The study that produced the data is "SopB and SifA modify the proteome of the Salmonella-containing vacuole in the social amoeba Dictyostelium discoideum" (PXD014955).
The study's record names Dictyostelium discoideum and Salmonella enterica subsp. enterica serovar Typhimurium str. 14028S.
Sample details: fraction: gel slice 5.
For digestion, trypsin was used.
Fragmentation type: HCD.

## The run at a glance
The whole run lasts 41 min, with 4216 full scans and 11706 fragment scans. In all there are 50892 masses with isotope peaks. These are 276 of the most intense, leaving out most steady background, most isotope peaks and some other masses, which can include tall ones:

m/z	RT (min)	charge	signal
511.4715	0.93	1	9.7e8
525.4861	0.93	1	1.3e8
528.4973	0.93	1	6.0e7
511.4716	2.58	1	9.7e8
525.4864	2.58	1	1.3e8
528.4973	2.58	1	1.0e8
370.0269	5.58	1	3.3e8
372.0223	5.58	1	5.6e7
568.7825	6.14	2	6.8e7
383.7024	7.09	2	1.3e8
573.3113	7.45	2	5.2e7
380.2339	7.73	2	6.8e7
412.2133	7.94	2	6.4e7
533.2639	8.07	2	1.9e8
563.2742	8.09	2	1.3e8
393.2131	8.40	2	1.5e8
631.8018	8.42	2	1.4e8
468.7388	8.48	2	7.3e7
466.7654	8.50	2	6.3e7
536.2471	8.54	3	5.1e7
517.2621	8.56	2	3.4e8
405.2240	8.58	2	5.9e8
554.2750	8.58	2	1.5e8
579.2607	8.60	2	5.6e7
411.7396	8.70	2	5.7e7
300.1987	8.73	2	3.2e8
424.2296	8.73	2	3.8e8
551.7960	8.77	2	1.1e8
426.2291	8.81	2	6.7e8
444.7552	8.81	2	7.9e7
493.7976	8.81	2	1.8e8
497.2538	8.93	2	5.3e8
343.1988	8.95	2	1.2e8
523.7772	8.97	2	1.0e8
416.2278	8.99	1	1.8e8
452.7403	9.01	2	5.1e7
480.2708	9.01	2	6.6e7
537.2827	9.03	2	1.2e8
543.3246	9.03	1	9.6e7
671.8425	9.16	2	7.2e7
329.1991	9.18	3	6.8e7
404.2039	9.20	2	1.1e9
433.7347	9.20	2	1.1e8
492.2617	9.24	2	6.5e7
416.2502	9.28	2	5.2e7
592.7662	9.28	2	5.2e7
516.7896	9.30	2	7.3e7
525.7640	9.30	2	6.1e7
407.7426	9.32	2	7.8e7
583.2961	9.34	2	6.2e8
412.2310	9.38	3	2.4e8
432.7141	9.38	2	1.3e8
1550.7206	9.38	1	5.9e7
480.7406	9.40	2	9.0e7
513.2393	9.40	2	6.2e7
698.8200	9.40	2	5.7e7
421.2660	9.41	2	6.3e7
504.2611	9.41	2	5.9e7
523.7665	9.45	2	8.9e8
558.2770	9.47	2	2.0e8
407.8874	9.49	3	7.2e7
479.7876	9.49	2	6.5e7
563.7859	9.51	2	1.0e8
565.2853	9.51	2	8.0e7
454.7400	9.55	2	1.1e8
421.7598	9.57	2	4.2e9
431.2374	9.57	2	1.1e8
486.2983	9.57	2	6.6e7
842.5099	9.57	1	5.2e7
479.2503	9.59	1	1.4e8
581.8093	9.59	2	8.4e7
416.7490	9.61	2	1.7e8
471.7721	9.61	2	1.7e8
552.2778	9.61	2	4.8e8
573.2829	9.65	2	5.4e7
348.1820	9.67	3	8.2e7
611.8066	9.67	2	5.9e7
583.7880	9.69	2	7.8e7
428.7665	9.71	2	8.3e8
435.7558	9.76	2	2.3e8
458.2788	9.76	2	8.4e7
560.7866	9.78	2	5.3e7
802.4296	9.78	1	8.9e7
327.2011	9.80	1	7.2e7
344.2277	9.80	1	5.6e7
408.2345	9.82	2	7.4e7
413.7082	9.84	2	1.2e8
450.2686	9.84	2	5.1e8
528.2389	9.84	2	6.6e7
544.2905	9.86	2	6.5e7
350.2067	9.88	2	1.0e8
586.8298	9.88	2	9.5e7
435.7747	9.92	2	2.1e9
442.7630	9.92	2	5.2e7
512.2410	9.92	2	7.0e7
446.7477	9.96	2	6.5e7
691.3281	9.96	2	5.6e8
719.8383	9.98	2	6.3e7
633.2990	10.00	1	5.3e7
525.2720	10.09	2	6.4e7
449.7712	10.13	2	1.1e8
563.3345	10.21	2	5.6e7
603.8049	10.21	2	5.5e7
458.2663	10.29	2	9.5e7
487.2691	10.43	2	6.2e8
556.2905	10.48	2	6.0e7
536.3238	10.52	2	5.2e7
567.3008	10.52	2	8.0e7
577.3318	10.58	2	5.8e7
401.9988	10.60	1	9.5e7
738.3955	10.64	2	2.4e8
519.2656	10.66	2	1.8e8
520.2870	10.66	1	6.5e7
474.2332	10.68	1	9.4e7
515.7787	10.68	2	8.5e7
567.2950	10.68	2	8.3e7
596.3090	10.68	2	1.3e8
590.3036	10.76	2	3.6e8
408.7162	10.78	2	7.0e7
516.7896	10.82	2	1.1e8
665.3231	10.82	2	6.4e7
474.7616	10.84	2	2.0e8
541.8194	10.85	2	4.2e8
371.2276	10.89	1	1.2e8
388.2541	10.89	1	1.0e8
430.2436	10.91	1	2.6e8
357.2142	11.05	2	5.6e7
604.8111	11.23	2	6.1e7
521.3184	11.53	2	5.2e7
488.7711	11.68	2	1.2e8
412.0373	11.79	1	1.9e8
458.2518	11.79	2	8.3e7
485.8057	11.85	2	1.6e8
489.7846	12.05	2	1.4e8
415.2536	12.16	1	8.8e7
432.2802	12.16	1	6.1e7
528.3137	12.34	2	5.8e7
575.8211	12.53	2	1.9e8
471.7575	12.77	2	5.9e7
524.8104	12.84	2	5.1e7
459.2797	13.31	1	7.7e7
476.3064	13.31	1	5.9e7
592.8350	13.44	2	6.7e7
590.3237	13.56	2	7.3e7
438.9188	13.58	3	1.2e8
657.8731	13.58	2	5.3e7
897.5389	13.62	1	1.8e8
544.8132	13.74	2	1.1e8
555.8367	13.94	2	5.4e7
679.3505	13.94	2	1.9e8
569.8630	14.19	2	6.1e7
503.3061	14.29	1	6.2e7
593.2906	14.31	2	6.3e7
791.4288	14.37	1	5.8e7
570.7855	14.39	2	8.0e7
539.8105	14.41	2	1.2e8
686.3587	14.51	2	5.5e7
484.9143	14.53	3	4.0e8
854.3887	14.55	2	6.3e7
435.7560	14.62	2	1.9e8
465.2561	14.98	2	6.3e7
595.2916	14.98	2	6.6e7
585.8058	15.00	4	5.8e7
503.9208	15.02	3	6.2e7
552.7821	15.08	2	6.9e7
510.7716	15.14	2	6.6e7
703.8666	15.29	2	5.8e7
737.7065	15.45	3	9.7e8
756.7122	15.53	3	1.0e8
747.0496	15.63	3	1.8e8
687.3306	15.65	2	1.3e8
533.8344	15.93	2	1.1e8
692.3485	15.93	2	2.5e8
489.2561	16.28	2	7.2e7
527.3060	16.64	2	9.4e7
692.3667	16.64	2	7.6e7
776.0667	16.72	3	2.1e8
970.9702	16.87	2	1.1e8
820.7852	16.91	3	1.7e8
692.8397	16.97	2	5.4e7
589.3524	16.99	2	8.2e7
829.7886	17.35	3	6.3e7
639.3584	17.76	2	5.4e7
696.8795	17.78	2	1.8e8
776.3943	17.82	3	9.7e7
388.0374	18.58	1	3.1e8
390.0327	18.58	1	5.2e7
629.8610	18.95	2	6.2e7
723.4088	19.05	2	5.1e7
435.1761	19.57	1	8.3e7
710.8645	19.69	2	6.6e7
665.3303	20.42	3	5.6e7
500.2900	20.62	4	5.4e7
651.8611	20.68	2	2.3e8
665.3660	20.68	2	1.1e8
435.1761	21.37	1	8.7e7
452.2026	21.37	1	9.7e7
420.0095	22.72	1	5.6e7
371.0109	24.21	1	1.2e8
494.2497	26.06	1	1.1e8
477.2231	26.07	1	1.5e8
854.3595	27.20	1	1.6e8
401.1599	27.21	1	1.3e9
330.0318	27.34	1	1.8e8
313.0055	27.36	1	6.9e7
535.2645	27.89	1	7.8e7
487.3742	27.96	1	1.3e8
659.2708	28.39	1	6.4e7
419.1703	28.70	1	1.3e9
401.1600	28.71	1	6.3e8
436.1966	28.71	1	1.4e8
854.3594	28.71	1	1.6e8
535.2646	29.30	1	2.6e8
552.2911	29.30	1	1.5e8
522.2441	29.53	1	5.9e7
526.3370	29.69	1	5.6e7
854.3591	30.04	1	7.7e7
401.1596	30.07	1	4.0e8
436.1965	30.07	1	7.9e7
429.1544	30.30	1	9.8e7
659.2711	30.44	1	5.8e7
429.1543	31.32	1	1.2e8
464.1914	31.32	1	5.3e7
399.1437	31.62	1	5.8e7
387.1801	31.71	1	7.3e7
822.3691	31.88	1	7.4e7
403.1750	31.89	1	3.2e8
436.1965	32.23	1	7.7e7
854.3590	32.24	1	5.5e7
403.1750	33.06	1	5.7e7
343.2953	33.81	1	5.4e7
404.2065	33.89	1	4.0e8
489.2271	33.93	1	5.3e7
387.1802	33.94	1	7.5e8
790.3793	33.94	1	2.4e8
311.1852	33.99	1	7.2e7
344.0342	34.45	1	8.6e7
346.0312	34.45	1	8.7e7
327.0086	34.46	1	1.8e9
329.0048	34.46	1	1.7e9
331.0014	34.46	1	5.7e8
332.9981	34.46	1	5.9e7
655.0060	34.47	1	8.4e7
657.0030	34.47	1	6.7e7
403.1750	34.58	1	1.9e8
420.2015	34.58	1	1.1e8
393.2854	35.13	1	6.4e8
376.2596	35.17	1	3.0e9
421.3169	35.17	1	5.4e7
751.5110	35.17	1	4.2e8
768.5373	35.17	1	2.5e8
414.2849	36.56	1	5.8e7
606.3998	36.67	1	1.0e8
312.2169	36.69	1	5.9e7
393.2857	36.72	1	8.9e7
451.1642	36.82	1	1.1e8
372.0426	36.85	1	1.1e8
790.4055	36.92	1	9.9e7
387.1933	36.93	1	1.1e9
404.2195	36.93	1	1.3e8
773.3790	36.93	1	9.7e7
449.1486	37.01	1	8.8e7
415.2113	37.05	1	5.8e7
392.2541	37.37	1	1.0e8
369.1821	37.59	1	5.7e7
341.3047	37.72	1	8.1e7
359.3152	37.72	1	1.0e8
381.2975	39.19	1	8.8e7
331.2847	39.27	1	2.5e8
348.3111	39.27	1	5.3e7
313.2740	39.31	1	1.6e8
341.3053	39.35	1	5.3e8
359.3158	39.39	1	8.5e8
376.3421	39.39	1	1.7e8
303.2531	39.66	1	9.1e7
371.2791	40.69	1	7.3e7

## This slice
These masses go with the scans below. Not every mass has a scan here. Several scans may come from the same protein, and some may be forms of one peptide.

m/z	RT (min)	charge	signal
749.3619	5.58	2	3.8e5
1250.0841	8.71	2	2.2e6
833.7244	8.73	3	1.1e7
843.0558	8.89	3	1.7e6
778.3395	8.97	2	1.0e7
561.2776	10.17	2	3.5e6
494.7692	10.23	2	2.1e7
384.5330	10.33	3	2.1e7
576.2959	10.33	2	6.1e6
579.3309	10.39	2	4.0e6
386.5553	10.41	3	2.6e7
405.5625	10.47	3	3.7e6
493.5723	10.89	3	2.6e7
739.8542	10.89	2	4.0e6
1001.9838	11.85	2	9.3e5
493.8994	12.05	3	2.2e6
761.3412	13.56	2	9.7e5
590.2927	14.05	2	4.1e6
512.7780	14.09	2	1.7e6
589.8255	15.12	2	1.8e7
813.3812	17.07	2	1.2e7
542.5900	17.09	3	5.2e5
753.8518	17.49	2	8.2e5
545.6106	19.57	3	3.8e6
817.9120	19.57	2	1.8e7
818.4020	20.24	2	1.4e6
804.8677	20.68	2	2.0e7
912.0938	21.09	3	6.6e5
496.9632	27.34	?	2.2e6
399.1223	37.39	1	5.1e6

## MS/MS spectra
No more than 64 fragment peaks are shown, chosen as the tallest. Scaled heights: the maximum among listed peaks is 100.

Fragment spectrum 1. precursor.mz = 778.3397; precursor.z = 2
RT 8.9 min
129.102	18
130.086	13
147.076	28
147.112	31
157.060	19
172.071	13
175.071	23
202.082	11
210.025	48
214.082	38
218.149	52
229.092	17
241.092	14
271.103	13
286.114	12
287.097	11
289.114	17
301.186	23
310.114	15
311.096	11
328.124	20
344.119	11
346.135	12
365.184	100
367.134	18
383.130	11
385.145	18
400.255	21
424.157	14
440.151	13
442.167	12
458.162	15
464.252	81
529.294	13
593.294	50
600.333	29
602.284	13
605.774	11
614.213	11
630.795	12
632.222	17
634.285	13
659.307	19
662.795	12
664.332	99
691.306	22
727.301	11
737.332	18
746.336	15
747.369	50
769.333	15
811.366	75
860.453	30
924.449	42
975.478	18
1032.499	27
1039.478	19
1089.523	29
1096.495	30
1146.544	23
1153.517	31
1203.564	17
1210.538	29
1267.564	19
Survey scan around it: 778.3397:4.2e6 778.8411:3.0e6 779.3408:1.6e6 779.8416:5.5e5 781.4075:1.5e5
Match: SSGGGGGGDLM(ox)AEVM(ox)AK, high
From: Protein VASP homolog (vasp, Q5TJ65)
Peaks accounted for:
365.18,y3
664.33,y6
464.25,y4
811.37,y7
218.15,y2
593.29,y5
747.37,y7-CH4SO
924.45,y8
214.08,b3-H2O
147.11,y1
1153.52,y11
1096.50,y10
860.45,y8-CH4SO
600.33,y6-CH4SO
1210.54,y12
1089.52,y11-CH4SO
147.08,a2
1032.50,y10-CH4SO
1146.54,y12-CH4SO
175.07,b2
301.19,y3-CH4SO
691.31,y15²⁺
400.26,y4-CH4SO
328.12,b5-H2O
1267.56,y13
1039.48,y9
659.31,y15-CH4SO²⁺
157.06,b2-H2O
975.48,y9-CH4SO
385.15,b6-H2O
129.10,y1-H2O
1203.56,y13-CH4SO
289.11,b4
632.22,b9
229.09,int. GGGG
769.33,parent-H2O²⁺
746.34,parent-CH4SO²⁺
271.10,b4-H2O
172.07,int. GGG
602.28,y13-CH4SO²⁺
529.29,y5-CH4SO
130.09,y1-NH3
634.29,y13²⁺
346.14,b5
442.17,b7-H2O
662.80,y14²⁺
630.80,y14-CH4SO²⁺
727.30,b10-H2O
614.21,b9-H2O
605.77,y12²⁺
202.08,int. SGG
287.10,int. GGGD

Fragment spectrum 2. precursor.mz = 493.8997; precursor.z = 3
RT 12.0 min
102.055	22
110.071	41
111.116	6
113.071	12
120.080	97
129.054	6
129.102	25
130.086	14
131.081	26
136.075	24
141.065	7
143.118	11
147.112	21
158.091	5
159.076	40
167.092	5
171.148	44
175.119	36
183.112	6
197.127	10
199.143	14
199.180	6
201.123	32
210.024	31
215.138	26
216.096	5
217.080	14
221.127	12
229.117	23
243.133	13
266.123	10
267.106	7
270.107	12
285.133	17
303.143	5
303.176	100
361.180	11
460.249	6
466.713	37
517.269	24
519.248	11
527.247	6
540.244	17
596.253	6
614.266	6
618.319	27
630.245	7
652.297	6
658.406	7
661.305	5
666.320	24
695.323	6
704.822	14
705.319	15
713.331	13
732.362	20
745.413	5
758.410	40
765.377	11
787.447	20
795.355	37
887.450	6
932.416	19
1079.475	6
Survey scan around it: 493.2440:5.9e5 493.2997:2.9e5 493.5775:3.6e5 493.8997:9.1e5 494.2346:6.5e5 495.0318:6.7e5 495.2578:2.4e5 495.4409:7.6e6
Match: ASEIFHQ(deam)FTDQR, high
From: Protein VASP homolog (vasp, Q5TJ65)
Peaks accounted for:
303.18,y2
120.08,F immonium
110.07,H immonium
159.08,b2
466.71,y7²⁺
795.36,y6
175.12,y1
215.14,int. EI-CO
131.08,a2
666.32,y5
102.06,E immonium
932.42,y7
285.13,int. FH
540.24,y8²⁺
705.32,y11²⁺ 13C
217.08,int. SE
704.82,y11²⁺
243.13,int. EI
270.11,b3-H2O
519.25,y4
141.07,b2-H2O
267.11,int. HQ(deam)
652.30,y10-H2O²⁺
1079.48,y8
661.31,y10²⁺
158.09,y1-NH3

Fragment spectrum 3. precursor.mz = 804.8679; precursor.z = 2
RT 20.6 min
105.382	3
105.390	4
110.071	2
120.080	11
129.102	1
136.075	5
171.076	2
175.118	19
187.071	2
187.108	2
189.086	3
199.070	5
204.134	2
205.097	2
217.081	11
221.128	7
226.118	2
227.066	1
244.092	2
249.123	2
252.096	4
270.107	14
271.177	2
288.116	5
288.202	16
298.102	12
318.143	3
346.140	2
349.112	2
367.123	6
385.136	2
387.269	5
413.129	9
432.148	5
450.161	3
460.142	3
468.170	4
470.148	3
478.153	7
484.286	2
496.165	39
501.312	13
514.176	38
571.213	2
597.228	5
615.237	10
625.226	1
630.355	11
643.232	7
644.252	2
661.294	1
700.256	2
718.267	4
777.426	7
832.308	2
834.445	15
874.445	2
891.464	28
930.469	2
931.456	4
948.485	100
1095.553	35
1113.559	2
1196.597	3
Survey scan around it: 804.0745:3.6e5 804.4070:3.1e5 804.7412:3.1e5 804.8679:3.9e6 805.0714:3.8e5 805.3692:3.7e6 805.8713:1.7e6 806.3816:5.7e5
Match: (pyro)-QDADTFGGGFENVLR, high
From: Protein VASP homolog (vasp, Q5TJ65)
Peaks accounted for:
948.49,y9
496.17,b5-H2O
514.18,b5
1095.55,y10
891.46,y8
175.12,y1
288.20,y2
834.45,y7
270.11,a3
501.31,y4
298.10,b3
120.08,F immonium
630.36,y5
217.08,int. DT
413.13,b4
777.43,y6
221.13,int. TF-CO
643.23,b6-H2O
387.27,y3
288.12,int. ADT
199.07,a2
931.46,y9-NH3
718.27,b7
1196.60,y11
189.09,int. DT-CO
930.47,y9-H2O
187.07,int. DA
700.26,b7-H2O
385.14,a4
249.12,int. TF
244.09,int. EN
832.31,b9
205.10,int. FG
484.29,y4-NH3
271.18,y2-NH3
874.45,y8-NH3
227.07,b2

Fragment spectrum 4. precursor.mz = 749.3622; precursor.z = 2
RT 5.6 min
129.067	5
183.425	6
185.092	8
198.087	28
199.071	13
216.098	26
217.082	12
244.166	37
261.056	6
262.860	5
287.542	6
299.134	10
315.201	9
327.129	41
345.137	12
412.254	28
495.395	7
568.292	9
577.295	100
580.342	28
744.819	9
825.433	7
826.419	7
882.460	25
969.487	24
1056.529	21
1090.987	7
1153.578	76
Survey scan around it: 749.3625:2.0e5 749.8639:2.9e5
Match: AGSEPSSGGSTPAPAPK, high
From: Protein VASP homolog (vasp, Q5TJ65)
Peaks accounted for:
577.30,y13²⁺
1153.58,y13
327.13,b4-H2O
244.17,y2
198.09,b3-H2O
580.34,y6
412.25,y4
216.10,b3
882.46,y10
969.49,y11
1056.53,y12
199.07,int. SE-H2O
345.14,b4
217.08,int. SE
315.20,y3
568.29,y13-H2O²⁺
185.09,int. PS
825.43,y9
129.07,b2

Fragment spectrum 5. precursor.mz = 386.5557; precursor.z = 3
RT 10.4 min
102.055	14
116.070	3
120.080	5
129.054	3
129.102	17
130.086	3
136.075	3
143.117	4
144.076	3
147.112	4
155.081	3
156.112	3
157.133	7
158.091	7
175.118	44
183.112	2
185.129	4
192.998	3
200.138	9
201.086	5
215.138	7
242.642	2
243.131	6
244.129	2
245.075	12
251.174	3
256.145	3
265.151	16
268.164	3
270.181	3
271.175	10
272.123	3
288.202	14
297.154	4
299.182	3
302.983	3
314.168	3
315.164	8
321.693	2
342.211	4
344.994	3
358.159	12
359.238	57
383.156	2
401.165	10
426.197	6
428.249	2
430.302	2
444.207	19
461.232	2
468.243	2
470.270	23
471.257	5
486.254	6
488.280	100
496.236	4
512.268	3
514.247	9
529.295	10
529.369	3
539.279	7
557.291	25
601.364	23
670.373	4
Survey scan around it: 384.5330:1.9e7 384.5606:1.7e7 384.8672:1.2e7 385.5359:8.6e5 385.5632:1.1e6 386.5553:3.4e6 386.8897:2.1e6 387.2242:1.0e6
Match: AKDEILEAIR, high
From: Protein VASP homolog (vasp, Q5TJ65)
Peaks accounted for:
488.28,y4
359.24,y3
175.12,y1
557.29,b5
601.36,y5
470.27,y4-H2O
444.21,b4
288.20,y2
102.06,E immonium
358.16,int. DEI
245.08,int. DE
529.30,a5
271.18,y2-NH3
200.14,b2
315.16,b3
158.09,y1-NH3
215.14,int. EI-CO
539.28,b5-H2O
157.13,int. AI-CO
426.20,b4-H2O
243.13,int. EI
486.25,int. KDEI
201.09,int. EA
471.26,y4-NH3
342.21,y3-NH3
670.37,b6
297.15,b3-H2O
185.13,int. AI
314.17,int. LEA
244.13,int. KD
183.11,b2-NH3

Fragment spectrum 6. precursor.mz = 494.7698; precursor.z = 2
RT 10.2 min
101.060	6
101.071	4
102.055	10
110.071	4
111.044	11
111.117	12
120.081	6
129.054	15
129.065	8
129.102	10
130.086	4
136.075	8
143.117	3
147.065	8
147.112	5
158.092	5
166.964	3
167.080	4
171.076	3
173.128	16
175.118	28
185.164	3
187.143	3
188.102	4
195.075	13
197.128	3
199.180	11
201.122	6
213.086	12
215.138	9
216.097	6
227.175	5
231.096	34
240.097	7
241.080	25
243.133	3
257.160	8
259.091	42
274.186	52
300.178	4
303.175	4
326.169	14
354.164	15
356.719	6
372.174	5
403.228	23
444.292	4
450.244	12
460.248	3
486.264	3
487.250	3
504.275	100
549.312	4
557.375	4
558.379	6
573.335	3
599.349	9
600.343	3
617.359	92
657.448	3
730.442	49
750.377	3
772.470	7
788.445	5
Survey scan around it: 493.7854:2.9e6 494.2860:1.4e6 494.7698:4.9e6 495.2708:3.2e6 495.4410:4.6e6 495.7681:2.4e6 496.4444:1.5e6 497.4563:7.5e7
Match: EEILTEVR, high
From: Protein VASP homolog (vasp, Q5TJ65)
Peaks accounted for:
504.28,y4
617.36,y5
274.19,y2
730.44,y6
259.09,b2
231.10,a2
175.12,y1
241.08,b2-H2O
403.23,y3
354.16,b3-H2O
199.18,int. IL-CO
102.06,a1
599.35,y5-H2O
215.14,int. LT
257.16,y2-NH3
356.72,y6-H2O²⁺
158.09,y1-NH3
372.17,b3
227.18,int. IL
300.18,y5-H2O²⁺
197.13,int. LT-H2O
187.14,int. LT-CO
486.26,y4-H2O
243.13,int. EI
487.25,y4-NH3

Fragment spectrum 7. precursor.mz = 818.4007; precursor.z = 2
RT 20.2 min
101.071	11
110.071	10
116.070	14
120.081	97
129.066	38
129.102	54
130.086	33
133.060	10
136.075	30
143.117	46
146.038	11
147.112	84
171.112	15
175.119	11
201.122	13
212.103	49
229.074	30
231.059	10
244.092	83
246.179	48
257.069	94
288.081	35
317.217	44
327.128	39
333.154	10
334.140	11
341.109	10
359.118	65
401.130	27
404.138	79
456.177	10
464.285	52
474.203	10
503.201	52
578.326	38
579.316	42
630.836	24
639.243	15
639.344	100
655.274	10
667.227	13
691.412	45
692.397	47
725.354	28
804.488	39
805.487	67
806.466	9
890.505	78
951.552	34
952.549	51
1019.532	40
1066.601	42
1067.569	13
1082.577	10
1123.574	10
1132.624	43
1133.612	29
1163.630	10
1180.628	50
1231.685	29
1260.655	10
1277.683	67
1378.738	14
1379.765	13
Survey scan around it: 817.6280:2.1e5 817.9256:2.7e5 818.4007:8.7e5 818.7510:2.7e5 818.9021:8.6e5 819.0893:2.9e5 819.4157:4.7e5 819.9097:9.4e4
Match: AGDDPNNFLIN(deam)FAVK, medium; alternatively AGDDPNN(deam)FLINFAVK, very low
Localization is not certain.
From: Protein VASP homolog (vasp, Q5TJ65)
Peaks accounted for (best match):
639.34,y11²⁺
120.08,F immonium
147.11,y1
244.09,b3
1277.68,y11
805.49,y7
359.12,b4
129.10,y1-H2O
464.29,y4
952.55,y8
1180.63,y10
212.10,int. PN
246.18,y2
692.40,y6
143.12,int. AV-CO
317.22,y3
579.32,y5
1066.60,y9
327.13,int. DPN
129.07,b2
288.08,int. GDD
130.09,y1-NH3
630.84,y11-NH3²⁺
171.11,int. AV
667.23,b7-NH3
101.07,a2
334.14,int. N(deam)FA
1260.66,y11-NH3
231.06,int. DD
456.18,b5
341.11,b4-H2O

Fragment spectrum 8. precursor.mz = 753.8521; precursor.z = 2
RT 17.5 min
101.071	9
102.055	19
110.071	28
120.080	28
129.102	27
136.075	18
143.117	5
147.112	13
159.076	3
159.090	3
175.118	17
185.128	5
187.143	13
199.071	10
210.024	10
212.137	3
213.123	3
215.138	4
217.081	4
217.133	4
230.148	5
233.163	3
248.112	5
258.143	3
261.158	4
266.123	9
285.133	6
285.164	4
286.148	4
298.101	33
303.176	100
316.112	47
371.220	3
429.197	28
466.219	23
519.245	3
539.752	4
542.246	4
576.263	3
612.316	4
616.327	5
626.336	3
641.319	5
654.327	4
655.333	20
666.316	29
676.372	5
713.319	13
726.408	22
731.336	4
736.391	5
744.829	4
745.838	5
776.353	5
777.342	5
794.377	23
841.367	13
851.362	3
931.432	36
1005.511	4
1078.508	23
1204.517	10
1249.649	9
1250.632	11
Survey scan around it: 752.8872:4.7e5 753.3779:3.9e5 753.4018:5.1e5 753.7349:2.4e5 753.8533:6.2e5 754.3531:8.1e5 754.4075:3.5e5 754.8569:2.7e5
Relative to scan 2, the neutral mass is about 27.01 Da heavier. Shared peaks include that scan's y1, y2, y4 and y5.
Match: (fo)-ASEIFHQFTDQR, fairly high
From: Protein VASP homolog (vasp, Q5TJ65)
Peaks accounted for:
303.18,y2
316.11,b3
931.43,y7
298.10,b3-H2O
666.32,y5
429.20,b4
120.08,F immonium
110.07,H immonium
1078.51,y8
794.38,y6
466.22,y7²⁺
102.06,E immonium
175.12,y1
713.32,b6
841.37,b7
199.07,int. SE-H2O
1204.52,b10
266.12,int. HQ
101.07,Q immonium
285.13,int. FH
777.34,y6-NH3
776.35,y6-H2O
286.15,y2-NH3
285.16,y2-H2O
539.75,y8²⁺
217.08,int. SE
261.16,int. IF
159.08,a2
233.16,int. IF-CO
576.26,b5
519.25,y4

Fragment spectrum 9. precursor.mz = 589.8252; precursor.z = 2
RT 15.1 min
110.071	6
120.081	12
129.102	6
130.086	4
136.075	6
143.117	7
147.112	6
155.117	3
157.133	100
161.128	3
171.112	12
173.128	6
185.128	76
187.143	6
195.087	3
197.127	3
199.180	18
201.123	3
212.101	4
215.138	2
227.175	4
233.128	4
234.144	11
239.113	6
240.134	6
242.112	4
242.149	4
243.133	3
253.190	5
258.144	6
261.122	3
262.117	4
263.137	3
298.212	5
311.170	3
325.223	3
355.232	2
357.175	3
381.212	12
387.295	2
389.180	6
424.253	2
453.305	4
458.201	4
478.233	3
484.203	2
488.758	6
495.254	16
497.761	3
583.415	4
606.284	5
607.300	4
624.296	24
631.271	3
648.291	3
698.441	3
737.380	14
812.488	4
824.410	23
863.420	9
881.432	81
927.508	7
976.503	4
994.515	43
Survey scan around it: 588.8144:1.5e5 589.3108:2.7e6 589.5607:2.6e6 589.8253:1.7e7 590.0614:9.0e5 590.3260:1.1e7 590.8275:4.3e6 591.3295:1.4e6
Match: ALLGSIENFSK, high
From: Protein VASP homolog (vasp, Q5TJ65)
Peaks accounted for:
157.13,a2
881.43,y8
185.13,b2
994.52,y9
624.30,y5
824.41,y7
199.18,int. LL-CO
495.25,y4
737.38,y6
171.11,int. LG
120.08,F immonium
381.21,y3
234.14,y2
863.42,y8-H2O
143.12,int. LG-CO
258.14,int. LGS
129.10,y1-H2O
147.11,y1
173.13,int. SI-CO
240.13,int. LGS-H2O
488.76,y9-H2O²⁺
298.21,b3
606.28,y5-H2O
130.09,y1-NH3
227.18,int. LL
976.50,y9-H2O
262.12,int. NF
201.12,int. SI
357.18,int. IEN
497.76,y9²⁺
243.13,int. IE
355.23,b4
424.25,b5-H2O
215.14,int. IE-CO

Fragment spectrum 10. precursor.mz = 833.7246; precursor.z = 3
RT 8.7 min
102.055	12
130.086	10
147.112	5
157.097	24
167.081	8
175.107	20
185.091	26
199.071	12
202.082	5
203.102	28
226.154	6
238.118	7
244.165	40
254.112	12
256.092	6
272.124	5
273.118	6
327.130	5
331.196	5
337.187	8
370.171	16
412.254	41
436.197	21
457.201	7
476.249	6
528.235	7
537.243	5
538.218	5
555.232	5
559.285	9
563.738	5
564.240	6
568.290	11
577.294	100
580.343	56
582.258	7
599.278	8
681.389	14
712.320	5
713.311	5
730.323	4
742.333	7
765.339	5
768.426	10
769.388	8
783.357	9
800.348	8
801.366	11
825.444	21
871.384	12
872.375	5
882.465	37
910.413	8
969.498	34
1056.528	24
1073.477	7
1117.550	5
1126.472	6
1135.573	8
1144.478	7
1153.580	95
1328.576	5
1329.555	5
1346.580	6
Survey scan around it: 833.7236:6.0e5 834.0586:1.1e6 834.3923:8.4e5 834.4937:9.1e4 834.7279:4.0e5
Against scan 4, the neutral mass is about 1001.44 Da heavier. Shared peaks include that scan's y4, y6, y9, y10, y11, y12, y13 and y13²⁺. Moved by the same mass: scan 4's b4 to 1346.58 (b15 here).
Match: TTPSANSAASNAGSEPSSGGSTPAPAPK, high
From: Protein VASP homolog (vasp, Q5TJ65)
Peaks accounted for:
577.29,y13²⁺
1153.58,y13
580.34,y6
412.25,y4
244.17,y2
882.47,y10
969.50,y11
203.10,b2
185.09,b2-H2O
1056.53,y12
825.44,y9
175.11,a2
370.17,int. PSAN
681.39,y7
102.06,E immonium
254.11,int. PSS-H2O
871.38,b10-NH3
568.29,y13-H2O²⁺
801.37,b9
130.09,y1-NH3
768.43,y8
783.36,b9-H2O
1135.57,y13-H2O
337.19,int. PAPA
457.20,int. PSANS
1073.48,b12
476.25,y11-H2O²⁺
226.15,y2-H2O
1346.58,b15
273.12,int. SAN
202.08,int. NS
712.32,b8-H2O
1329.56,b15-NH3
1328.58,b15-H2O
713.31,b8-NH3
147.11,y1
272.12,int. PSS

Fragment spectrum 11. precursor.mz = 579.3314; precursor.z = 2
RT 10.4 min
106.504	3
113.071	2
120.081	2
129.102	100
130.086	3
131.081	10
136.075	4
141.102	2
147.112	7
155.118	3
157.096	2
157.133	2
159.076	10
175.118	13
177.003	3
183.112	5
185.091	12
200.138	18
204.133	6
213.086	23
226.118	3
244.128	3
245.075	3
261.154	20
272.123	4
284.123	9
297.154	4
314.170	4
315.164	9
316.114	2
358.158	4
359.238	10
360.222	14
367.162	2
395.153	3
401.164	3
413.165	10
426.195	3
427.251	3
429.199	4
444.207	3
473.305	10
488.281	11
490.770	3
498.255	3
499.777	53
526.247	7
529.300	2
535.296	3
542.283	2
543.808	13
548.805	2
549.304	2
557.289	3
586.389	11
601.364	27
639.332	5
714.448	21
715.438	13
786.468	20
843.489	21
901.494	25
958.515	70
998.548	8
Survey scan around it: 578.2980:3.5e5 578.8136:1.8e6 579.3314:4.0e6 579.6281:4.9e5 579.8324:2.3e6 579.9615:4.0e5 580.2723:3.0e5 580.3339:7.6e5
Same neutral mass as scan 5, in a different charge state and at about the same time. Shared peaks include scan 5's b2, b3, b4, b5, y1, y3, y4 and y5.
Match: AKDEILEAIR, high
From: Protein VASP homolog (vasp, Q5TJ65)
Peaks accounted for:
958.52,y8
601.36,y5
843.49,y7
714.45,y6
200.14,b2
543.81,y9²⁺
175.12,y1
488.28,y4
359.24,y3
315.16,b3
183.11,b2-NH3
358.16,int. DEI
314.17,int. LEA
297.15,b3-H2O
444.21,b4
557.29,b5
427.25,int. ILEA
426.20,b4-H2O
535.30,y9-NH3²⁺

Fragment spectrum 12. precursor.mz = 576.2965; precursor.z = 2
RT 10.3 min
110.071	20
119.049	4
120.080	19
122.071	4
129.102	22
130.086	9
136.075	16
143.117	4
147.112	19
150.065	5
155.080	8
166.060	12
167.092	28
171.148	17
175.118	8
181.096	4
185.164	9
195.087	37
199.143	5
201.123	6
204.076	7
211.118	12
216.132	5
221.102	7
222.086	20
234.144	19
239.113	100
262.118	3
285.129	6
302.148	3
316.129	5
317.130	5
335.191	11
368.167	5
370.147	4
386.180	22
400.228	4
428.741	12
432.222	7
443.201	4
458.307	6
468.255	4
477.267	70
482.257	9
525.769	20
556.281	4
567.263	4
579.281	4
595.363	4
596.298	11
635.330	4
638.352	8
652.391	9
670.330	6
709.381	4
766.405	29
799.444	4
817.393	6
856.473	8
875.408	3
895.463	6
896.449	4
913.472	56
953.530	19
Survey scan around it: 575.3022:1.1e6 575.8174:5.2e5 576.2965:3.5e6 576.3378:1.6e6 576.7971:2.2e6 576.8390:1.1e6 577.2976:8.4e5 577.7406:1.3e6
Match: THFGINFTSK, high
From: Protein VASP homolog (vasp, Q5TJ65)
Peaks accounted for:
239.11,b2
913.47,y8
766.41,y7
129.10,y1-H2O
386.18,b3
110.07,H immonium
525.77,y9²⁺
120.08,F immonium
234.14,y2
147.11,y1
211.12,a2
335.19,y3
596.30,y5
130.09,y1-NH3
482.26,y4
221.10,b2-H2O
432.22,int. FGIN
817.39,b7
670.33,b6
895.46,y8-H2O
368.17,b3-H2O
216.13,y2-H2O
443.20,b4
709.38,y6
556.28,b5
896.45,y8-NH3
262.12,int. NF

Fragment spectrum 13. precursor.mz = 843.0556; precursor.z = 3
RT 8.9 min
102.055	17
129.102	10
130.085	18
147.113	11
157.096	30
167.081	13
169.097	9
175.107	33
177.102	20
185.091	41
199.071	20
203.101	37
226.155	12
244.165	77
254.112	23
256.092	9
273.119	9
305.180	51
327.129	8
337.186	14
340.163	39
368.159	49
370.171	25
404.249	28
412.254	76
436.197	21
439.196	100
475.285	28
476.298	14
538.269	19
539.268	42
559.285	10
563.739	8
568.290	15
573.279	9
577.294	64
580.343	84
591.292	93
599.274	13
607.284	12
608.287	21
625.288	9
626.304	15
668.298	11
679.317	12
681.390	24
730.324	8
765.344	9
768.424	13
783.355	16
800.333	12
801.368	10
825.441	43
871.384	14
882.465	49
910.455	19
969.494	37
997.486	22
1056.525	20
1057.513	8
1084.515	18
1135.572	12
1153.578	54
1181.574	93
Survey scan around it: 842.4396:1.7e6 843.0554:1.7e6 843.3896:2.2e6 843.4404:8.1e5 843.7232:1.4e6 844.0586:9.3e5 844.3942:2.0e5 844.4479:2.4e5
Match: TTPSANSAASNAGS(fo)EPSSGGSTPAPAPK, low; alternatively TTPSANSAAS(fo)NAGSEPSSGGSTPAPAPK, very low; alternatively TTPSANSAASNAGSEPS(fo)SGGSTPAPAPK, very low
Localization is not certain.
From: Protein VASP homolog (vasp, Q5TJ65), if the peptide is right
Peaks accounted for (best match):
580.34,y6
244.17,y2
412.25,y4
577.29,y13²⁺
1153.58,y13
882.47,y10
825.44,y9
185.09,b2-H2O
203.10,b2
969.49,y11
175.11,a2
370.17,int. PSAN
681.39,y7
1056.53,y12
130.09,y1-NH3
102.06,E immonium
783.36,b9-H2O
568.29,y13-H2O²⁺
337.19,int. PAPA
768.42,y8
1135.57,y13-H2O
226.16,y2-H2O
147.11,y1
801.37,b9
129.10,y1-H2O
169.10,int. PA
273.12,int. SAN

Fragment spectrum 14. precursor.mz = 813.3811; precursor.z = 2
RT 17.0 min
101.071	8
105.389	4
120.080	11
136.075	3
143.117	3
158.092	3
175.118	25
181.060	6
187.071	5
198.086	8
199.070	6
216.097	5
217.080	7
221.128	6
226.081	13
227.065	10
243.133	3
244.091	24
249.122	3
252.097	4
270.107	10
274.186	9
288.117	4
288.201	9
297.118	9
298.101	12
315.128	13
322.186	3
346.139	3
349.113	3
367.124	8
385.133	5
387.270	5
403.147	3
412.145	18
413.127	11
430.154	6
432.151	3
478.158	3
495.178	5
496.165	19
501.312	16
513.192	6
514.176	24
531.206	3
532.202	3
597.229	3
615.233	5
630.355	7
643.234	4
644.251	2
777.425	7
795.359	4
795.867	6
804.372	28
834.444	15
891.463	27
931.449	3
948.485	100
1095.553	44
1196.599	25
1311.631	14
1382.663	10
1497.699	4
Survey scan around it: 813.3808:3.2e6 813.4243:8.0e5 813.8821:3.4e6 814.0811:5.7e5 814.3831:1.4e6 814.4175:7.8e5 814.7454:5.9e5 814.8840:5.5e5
Against scan 3, the neutral mass is about 17.03 Da heavier. Recurring here: scan 3's y4, y5, y6, y7, y8, y9, y10 and y11. Moved by the same mass: scan 3's b2 to 244.09, b3 to 315.13, b4 to 430.15, b5 to 531.21.
Match: QDADTFGGGFENVLR, high
From: Protein VASP homolog (vasp, Q5TJ65)
Peaks accounted for:
948.49,y9
1095.55,y10
804.37,parent-H2O²⁺
891.46,y8
175.12,y1
1196.60,y11
244.09,b2
514.18,b5-NH3
412.15,b4-H2O
501.31,y4
834.44,y7
1311.63,y12
226.08,b2-H2O
315.13,b3
298.10,b3-NH3
120.08,F immonium
413.13,b4-NH3
270.11,int. ADT-H2O
1382.66,y13
227.07,b2-NH3
288.20,y2
297.12,b3-H2O
101.07,a1
630.36,y5
217.08,int. DT
777.43,y6
513.19,b5-H2O
430.15,b4
221.13,int. TF-CO
199.07,int. DT-H2O
187.07,int. DA
387.27,y3
216.10,a2
288.12,int. ADT
1497.70,y14
249.12,int. TF
403.15,int. DADT
531.21,b5
158.09,y1-NH3

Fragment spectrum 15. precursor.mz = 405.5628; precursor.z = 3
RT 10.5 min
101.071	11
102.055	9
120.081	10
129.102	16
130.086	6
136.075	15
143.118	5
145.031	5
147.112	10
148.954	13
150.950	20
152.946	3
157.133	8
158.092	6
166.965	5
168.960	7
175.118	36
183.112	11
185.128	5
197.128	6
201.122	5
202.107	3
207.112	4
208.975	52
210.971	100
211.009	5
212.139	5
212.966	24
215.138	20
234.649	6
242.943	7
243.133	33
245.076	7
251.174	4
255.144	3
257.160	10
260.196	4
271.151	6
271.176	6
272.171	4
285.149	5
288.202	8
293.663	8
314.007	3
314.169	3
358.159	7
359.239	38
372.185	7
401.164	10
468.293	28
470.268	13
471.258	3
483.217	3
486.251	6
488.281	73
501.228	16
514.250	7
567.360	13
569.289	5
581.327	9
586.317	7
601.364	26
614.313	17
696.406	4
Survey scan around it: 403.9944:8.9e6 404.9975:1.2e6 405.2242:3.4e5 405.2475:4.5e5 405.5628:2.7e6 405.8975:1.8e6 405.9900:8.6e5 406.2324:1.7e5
Compared with scan 11, this peptide measures about 57.02 Da heavier. Shared peaks include scan 11's y1, y3, y4 and y5. Shifted by that mass: scan 11's b2 to 257.16, b3 to 372.19, b4 to 501.23, b5 to 614.31.
Match: (cam)-AKDEILEAIR, low; alternatively AK(cam)DEILEAIR, very low; alternatively AKD(cam)EILEAIR, very low
Localization is not certain.
From: Protein VASP homolog (vasp, Q5TJ65), if the peptide is right
Peaks accounted for (best match):
488.28,y4
359.24,y3
175.12,y1
601.36,y5
614.31,b5
501.23,b4
470.27,y4-H2O
101.07,a1
120.08,b2-H2O²⁺
257.16,b2
102.06,E immonium
288.20,y2
372.19,b3
586.32,a5
358.16,int. DEI
271.18,y2-NH3
158.09,y1-NH3
486.25,int. KDEI
483.22,b4-H2O
314.17,int. LEA
471.26,y4-NH3

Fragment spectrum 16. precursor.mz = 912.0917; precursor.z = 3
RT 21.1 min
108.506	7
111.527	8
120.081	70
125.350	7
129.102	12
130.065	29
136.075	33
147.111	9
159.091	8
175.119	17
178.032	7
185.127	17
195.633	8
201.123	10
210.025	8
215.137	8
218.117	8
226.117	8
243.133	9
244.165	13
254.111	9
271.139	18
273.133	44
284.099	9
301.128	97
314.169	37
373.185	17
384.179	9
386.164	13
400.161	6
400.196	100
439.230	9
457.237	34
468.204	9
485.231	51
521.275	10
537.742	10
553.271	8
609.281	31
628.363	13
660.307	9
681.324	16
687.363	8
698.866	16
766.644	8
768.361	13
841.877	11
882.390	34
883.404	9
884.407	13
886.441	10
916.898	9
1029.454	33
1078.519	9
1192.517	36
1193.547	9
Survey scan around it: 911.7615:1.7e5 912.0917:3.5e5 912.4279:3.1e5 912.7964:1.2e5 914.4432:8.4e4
Match: NWVPSSNVPATLQ(deam)M(ox)YFNSGANTYR, low; alternatively NWVPSSNVPATLQM(ox)YFNSGANTYR selected as M+1, very low; alternatively NWVPSSN(deam)VPATLQM(ox)YFNSGANTYR, very low
The extra dalton could be deamidation or an isotope peak.
From: Protein VASP homolog (vasp, Q5TJ65)
Peaks accounted for (best match):
400.20,b3
301.13,b2
120.08,F immonium
485.23,int. PSSNV
273.13,a2
1192.52,y10
882.39,y8
136.08,Y immonium
175.12,y1
681.32,y6
386.16,int. PSSN
768.36,y7
841.88,y14²⁺
439.23,y3
284.10,b2-NH3
243.13,int. LQ(deam)
159.09,W immonium
215.14,int. TL
553.27,y4

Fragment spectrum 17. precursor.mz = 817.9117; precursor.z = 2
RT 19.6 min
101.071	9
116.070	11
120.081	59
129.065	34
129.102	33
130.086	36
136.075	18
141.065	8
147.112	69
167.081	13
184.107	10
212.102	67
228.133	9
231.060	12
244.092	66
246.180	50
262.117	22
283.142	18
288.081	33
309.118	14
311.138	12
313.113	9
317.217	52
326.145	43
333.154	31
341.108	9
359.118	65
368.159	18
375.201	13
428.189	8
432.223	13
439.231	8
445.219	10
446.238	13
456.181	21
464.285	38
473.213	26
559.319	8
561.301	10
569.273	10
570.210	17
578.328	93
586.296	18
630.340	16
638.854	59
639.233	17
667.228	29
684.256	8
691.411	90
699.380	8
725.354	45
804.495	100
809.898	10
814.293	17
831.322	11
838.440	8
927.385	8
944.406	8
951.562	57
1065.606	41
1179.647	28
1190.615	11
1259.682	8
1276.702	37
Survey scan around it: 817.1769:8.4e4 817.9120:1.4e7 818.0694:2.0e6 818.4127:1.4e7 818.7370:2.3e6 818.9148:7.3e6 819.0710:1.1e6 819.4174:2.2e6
Match: AGDDPNNFLINFAVK, high
From: Protein VASP homolog (vasp, Q5TJ65)
Peaks accounted for:
804.50,y7
578.33,y5
691.41,y6
147.11,y1
212.10,int. PN
244.09,b3
359.12,b4
638.85,y11²⁺
120.08,F immonium
951.56,y8
317.22,y3
246.18,y2
326.15,int. PNN
1065.61,y9
464.29,y4
1276.70,y11
130.09,y1-NH3
129.07,b2
129.10,y1-H2O
288.08,int. GDD
333.15,int. NFA
667.23,b7-NH3
1179.65,y10
473.21,int. PNNF
262.12,int. NF
586.30,int. PNNFL
570.21,b6
814.29,b8-NH3
630.34,y11-NH3²⁺
446.24,int. INFA
375.20,int. NFL
432.22,int. NFAV
231.06,int. DD
831.32,b8
184.11,int. PN-CO
561.30,y5-NH3
228.13,int. IN
101.07,a2
341.11,b4-H2O
699.38,int. PNNFLI
927.39,b9-NH3
684.26,b7
1259.68,y11-NH3
944.41,b9

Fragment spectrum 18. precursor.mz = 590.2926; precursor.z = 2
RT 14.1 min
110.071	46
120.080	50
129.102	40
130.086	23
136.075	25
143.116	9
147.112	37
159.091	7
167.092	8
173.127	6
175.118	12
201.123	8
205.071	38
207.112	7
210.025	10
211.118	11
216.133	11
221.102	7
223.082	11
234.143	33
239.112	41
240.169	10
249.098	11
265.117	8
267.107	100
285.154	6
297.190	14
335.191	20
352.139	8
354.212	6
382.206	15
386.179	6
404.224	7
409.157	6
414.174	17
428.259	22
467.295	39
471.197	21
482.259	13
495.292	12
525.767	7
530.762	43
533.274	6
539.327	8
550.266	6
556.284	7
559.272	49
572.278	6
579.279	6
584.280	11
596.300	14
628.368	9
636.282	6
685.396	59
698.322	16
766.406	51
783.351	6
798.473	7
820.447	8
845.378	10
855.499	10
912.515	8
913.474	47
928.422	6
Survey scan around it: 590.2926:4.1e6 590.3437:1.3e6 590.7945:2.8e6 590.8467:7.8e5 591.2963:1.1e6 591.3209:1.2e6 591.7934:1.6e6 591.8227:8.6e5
Relative to scan 12, the neutral mass is about 27.99 Da heavier. Recurring here: scan 12's y1, y2, y3, y4, y5, y7, y8 and y9²⁺. Shifted by that mass: scan 12's b2 to 267.11, b3 to 414.17, b4 to 471.20, b5 to 584.28, b6 to 698.32.
Match: (fo)-THFGINFTSK, fairly high; alternatively T(fo)HFGINFTSK, very low
Localization is not certain.
From: Protein VASP homolog (vasp, Q5TJ65)
Peaks accounted for (best match):
267.11,b2
766.41,y7
120.08,F immonium
913.47,y8
110.07,H immonium
239.11,a2
129.10,y1-H2O
147.11,y1
234.14,y2
130.09,y1-NH3
471.20,b4
335.19,y3
414.17,b3
698.32,b6
596.30,y5
482.26,y4
249.10,b2-H2O
216.13,y2-H2O
584.28,b5
525.77,y9²⁺
556.28,a5
579.28,y5-NH3
285.15,int. GIN
386.18,a3
928.42,b8-H2O

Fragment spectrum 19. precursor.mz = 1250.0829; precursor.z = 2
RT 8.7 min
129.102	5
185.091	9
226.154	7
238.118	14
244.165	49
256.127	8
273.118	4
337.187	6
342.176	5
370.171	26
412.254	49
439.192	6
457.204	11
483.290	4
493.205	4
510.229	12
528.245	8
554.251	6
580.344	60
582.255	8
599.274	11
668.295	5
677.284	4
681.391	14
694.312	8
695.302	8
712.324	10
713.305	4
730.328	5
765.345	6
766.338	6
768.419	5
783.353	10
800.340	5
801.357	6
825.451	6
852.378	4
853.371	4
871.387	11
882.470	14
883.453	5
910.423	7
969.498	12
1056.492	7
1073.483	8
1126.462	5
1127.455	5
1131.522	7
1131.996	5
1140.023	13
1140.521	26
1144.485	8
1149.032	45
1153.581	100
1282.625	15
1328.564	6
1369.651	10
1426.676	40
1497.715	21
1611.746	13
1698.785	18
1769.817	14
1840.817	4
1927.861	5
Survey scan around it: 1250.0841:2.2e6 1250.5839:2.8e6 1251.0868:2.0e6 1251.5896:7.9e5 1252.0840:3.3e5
The same neutral mass as scan 10, in a different charge state and at about the same time. Shared peaks include scan 10's y4, y6, y7, y8, y9, y10, y11 and y13.
Match: TTPSANSAASNAGSEPSSGGSTPAPAPK, high
From: Protein VASP homolog (vasp, Q5TJ65)
Peaks accounted for:
1153.58,y13
580.34,y6
412.25,y4
244.17,y2
1149.03,y26²⁺
1426.68,y16
1140.52,y26-NH3²⁺
370.17,int. PSAN
1497.72,y17
1698.79,y19
1282.63,y14
681.39,y7
882.47,y10
1769.82,y20
238.12,int. PSA-H2O
1140.02,y26-H2O²⁺
1611.75,y18
969.50,y11
457.20,int. PSANS
1369.65,y15
783.35,b9-H2O
712.32,b8-H2O
185.09,b2-H2O
1073.48,b12
256.13,int. PSA
226.15,y2-H2O
825.45,y9
337.19,int. PAPA
1328.56,b15-H2O
554.25,b6-H2O
768.42,y8
129.10,y1-H2O
730.33,b8
713.31,b8-NH3
273.12,int. SAN
483.29,y5

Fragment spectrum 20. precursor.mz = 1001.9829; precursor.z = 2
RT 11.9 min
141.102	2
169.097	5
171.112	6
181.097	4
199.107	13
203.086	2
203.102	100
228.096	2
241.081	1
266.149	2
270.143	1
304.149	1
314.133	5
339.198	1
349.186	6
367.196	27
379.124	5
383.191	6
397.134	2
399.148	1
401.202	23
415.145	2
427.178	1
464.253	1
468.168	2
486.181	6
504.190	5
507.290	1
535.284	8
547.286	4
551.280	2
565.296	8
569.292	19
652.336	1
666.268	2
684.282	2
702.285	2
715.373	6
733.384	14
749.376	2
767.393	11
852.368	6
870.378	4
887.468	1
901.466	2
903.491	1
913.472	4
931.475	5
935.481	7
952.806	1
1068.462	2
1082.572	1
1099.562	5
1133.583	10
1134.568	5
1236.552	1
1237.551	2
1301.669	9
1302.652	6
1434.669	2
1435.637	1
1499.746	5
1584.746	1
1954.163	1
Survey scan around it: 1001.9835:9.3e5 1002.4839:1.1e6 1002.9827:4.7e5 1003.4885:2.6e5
Match: EESSAPTPAPTPAPTPAPTPS, fairly high
From: Protein VASP homolog (vasp, Q5TJ65)
Peaks accounted for:
203.10,y2
367.20,int. APTP
401.20,y4
569.29,y6
199.11,int. PT
767.39,y8
1133.58,y12
1301.67,y14
565.30,int. PTPAPT
535.28,int. PAPTPA
935.48,y10
383.19,y4-H2O
171.11,int. PT-CO
486.18,b5-H2O
852.37,b9-H2O
169.10,int. AP
504.19,b5
1499.75,y16
181.10,int. PT-H2O
870.38,b9
749.38,y8-H2O
415.15,b4-H2O
551.28,y6-H2O
702.29,b7
684.28,b7-H2O
1434.67,b15
1237.55,b13 13C
141.10,int. AP-CO
266.15,int. PAP
241.08,b2-H2O
1236.55,b13
1584.75,b17-H2O
270.14,int. APT
304.15,y3
652.34,y7-H2O

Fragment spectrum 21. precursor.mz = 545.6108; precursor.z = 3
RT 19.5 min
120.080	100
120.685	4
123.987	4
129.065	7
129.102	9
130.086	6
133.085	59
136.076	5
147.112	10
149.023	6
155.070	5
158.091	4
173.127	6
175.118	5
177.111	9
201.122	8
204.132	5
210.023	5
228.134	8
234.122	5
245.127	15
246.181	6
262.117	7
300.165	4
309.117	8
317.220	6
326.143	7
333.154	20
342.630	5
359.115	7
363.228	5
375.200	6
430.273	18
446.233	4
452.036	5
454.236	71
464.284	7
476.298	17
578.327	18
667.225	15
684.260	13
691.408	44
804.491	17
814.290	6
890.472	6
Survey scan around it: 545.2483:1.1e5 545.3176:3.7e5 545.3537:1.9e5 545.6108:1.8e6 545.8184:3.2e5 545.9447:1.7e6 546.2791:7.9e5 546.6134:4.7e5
Same neutral mass as scan 17, at another charge and at about the same time. Shared peaks include that scan's b7, y1, y2, y3, y4, y5, y6 and y7.
Match: AGDDPNNFLINFAVK, high
From: Protein VASP homolog (vasp, Q5TJ65)
Peaks accounted for:
120.08,F immonium
691.41,y6
333.15,int. NFA
578.33,y5
804.49,y7
667.23,b7-NH3
684.26,b7
147.11,y1
129.10,y1-H2O
228.13,int. IN
129.07,b2
359.12,b4
262.12,int. NF
464.28,y4
326.14,int. PNN
317.22,y3
130.09,y1-NH3
375.20,int. NFL
246.18,y2
814.29,b8-NH3
234.12,int. NF-CO

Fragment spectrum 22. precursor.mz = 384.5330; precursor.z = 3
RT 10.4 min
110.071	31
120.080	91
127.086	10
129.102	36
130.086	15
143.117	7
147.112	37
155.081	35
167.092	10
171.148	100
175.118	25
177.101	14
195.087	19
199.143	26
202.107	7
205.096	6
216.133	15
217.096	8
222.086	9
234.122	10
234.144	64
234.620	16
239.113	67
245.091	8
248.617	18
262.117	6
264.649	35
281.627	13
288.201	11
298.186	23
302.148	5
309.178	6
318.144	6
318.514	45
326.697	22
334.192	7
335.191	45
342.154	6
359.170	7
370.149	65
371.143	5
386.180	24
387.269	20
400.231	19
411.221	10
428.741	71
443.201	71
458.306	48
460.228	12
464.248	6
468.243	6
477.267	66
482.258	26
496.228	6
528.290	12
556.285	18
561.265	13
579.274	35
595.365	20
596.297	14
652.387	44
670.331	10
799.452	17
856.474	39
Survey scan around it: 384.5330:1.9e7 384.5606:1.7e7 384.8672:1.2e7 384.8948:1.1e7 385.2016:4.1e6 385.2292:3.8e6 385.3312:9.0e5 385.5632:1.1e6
The same neutral mass as scan 12, in a different charge state and at about the same time. Recurring here: scan 12's b4, b5, b6, y1, y2, y3, y4 and y5.
Match: THFGINFTSK, high
From: Protein VASP homolog (vasp, Q5TJ65)
Peaks accounted for:
120.08,F immonium
443.20,b4
239.11,b2
234.14,y2
335.19,y3
147.11,y1
129.10,y1-H2O
579.27,y5-NH3
110.07,H immonium
482.26,y4
386.18,b3
556.29,b5
216.13,y2-H2O
130.09,y1-NH3
596.30,y5
528.29,a5
670.33,b6
342.15,int. HFG
464.25,y4-H2O
Looks chimeric with: VVPGFGHAVLR [z=3] - y1 175.12, b2 199.14, y2 288.20, y3 387.27, y4 458.31, y5 595.37, y6 652.39, y7 799.45, y8 856.47

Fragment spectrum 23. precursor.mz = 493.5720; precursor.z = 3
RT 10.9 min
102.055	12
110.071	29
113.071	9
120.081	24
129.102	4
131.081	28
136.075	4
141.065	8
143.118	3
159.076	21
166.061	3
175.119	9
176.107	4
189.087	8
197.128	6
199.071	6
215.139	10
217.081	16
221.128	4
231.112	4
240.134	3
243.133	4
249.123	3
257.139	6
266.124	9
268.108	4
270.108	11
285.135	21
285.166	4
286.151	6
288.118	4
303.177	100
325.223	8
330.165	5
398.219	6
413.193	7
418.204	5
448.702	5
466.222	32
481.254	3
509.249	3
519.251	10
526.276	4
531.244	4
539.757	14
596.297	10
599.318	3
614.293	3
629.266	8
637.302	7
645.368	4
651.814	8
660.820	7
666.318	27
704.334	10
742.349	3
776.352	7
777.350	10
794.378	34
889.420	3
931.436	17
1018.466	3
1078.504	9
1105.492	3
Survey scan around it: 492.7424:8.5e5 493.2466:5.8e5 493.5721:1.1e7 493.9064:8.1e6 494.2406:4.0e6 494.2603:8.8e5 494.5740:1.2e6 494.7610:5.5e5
Against scan 2, the neutral mass is about 0.98 Da lighter. Recurring here: that scan's b2, y1, y2, y4 and y5. Moved by the same mass, divided by the ion's charge: scan 2's y6 to 794.38, y7 to 931.44, y7²⁺ to 466.22, y8 to 1078.50, y8²⁺ to 539.76.
Match: ASEIFHQFTDQR, high
From: Protein VASP homolog (vasp, Q5TJ65)
Peaks accounted for:
303.18,y2
794.38,y6
466.22,y7²⁺
110.07,H immonium
131.08,a2
666.32,y5
120.08,F immonium
159.08,b2
285.14,int. FH
931.44,y7
217.08,int. SE
539.76,y8²⁺
102.06,E immonium
270.11,b3-H2O
215.14,int. EI-CO
519.25,y4
596.30,y9²⁺
777.35,y6-NH3
704.33,y11²⁺
266.12,int. HQ
175.12,y1
1078.50,y8
189.09,int. SE-CO
141.07,b2-H2O
651.81,y10-H2O²⁺
660.82,y10²⁺
413.19,int. FHQ
286.15,y2-NH3
257.14,int. FH-CO
199.07,int. SE-H2O
398.22,int. IFH
418.20,y3
330.17,int. SEI
243.13,int. EI
221.13,int. FT-CO
288.12,b3
531.24,y8-NH3²⁺
231.11,int. FT-H2O
526.28,int. IFHQ
285.17,y2-H2O
249.12,int. FT

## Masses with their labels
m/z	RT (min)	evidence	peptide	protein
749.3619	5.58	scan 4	AGSEPSSGGSTPAPAPK	vasp
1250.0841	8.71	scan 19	TTPSANSAASNAGSEPSSGGSTPAPAPK	vasp
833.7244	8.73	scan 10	TTPSANSAASNAGSEPSSGGSTPAPAPK	vasp
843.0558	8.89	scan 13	TTPSANSAASNAGS(fo)EPSSGGSTPAPAPK (only a guess)	vasp, if the peptide is right
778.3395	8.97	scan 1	SSGGGGGGDLM(ox)AEVM(ox)AK	vasp
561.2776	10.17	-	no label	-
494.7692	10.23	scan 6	EEILTEVR	vasp
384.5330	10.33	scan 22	THFGINFTSK	vasp
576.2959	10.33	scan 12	THFGINFTSK	vasp
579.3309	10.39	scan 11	AKDEILEAIR	vasp
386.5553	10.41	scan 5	AKDEILEAIR	vasp
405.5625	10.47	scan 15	(cam)-AKDEILEAIR (uncertain)	vasp, if the peptide is right
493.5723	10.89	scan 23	ASEIFHQFTDQR	vasp
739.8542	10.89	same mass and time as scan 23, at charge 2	ASEIFHQFTDQR	vasp
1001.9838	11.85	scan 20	EESSAPTPAPTPAPTPAPTPS	vasp
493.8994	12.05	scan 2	ASEIFHQ(deam)FTDQR	vasp
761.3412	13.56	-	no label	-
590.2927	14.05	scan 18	(fo)-THFGINFTSK (site uncertain)	vasp
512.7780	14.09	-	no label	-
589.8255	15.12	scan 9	ALLGSIENFSK	vasp
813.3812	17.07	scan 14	QDADTFGGGFENVLR	vasp
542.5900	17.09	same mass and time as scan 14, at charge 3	QDADTFGGGFENVLR	vasp
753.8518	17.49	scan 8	(fo)-ASEIFHQFTDQR	vasp
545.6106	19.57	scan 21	AGDDPNNFLINFAVK	vasp
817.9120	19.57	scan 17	AGDDPNNFLINFAVK	vasp
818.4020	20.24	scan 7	AGDDPNNFLIN(deam)FAVK (site uncertain)	vasp
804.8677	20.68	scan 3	(pyro)-QDADTFGGGFENVLR	vasp
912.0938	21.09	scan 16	NWVPSSNVPATLQ(deam)M(ox)YFNSGANTYR (uncertain)	vasp
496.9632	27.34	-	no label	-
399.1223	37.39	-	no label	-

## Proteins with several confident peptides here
- Scans 1, 2, 3, 4, 5, 6, 7, 8, 9, 10, 11, 12, 14, 16, 17, 18, 19, 20, 21, 22 and 23: 12 peptides of Protein VASP homolog (vasp, Q5TJ65). These scans cover residues 22-45, 50-64, 72-108, 202-212, 231-275, 288-308, 354-361 and 367-376 of its 380 residues. Scans 13 and 15 may belong here too.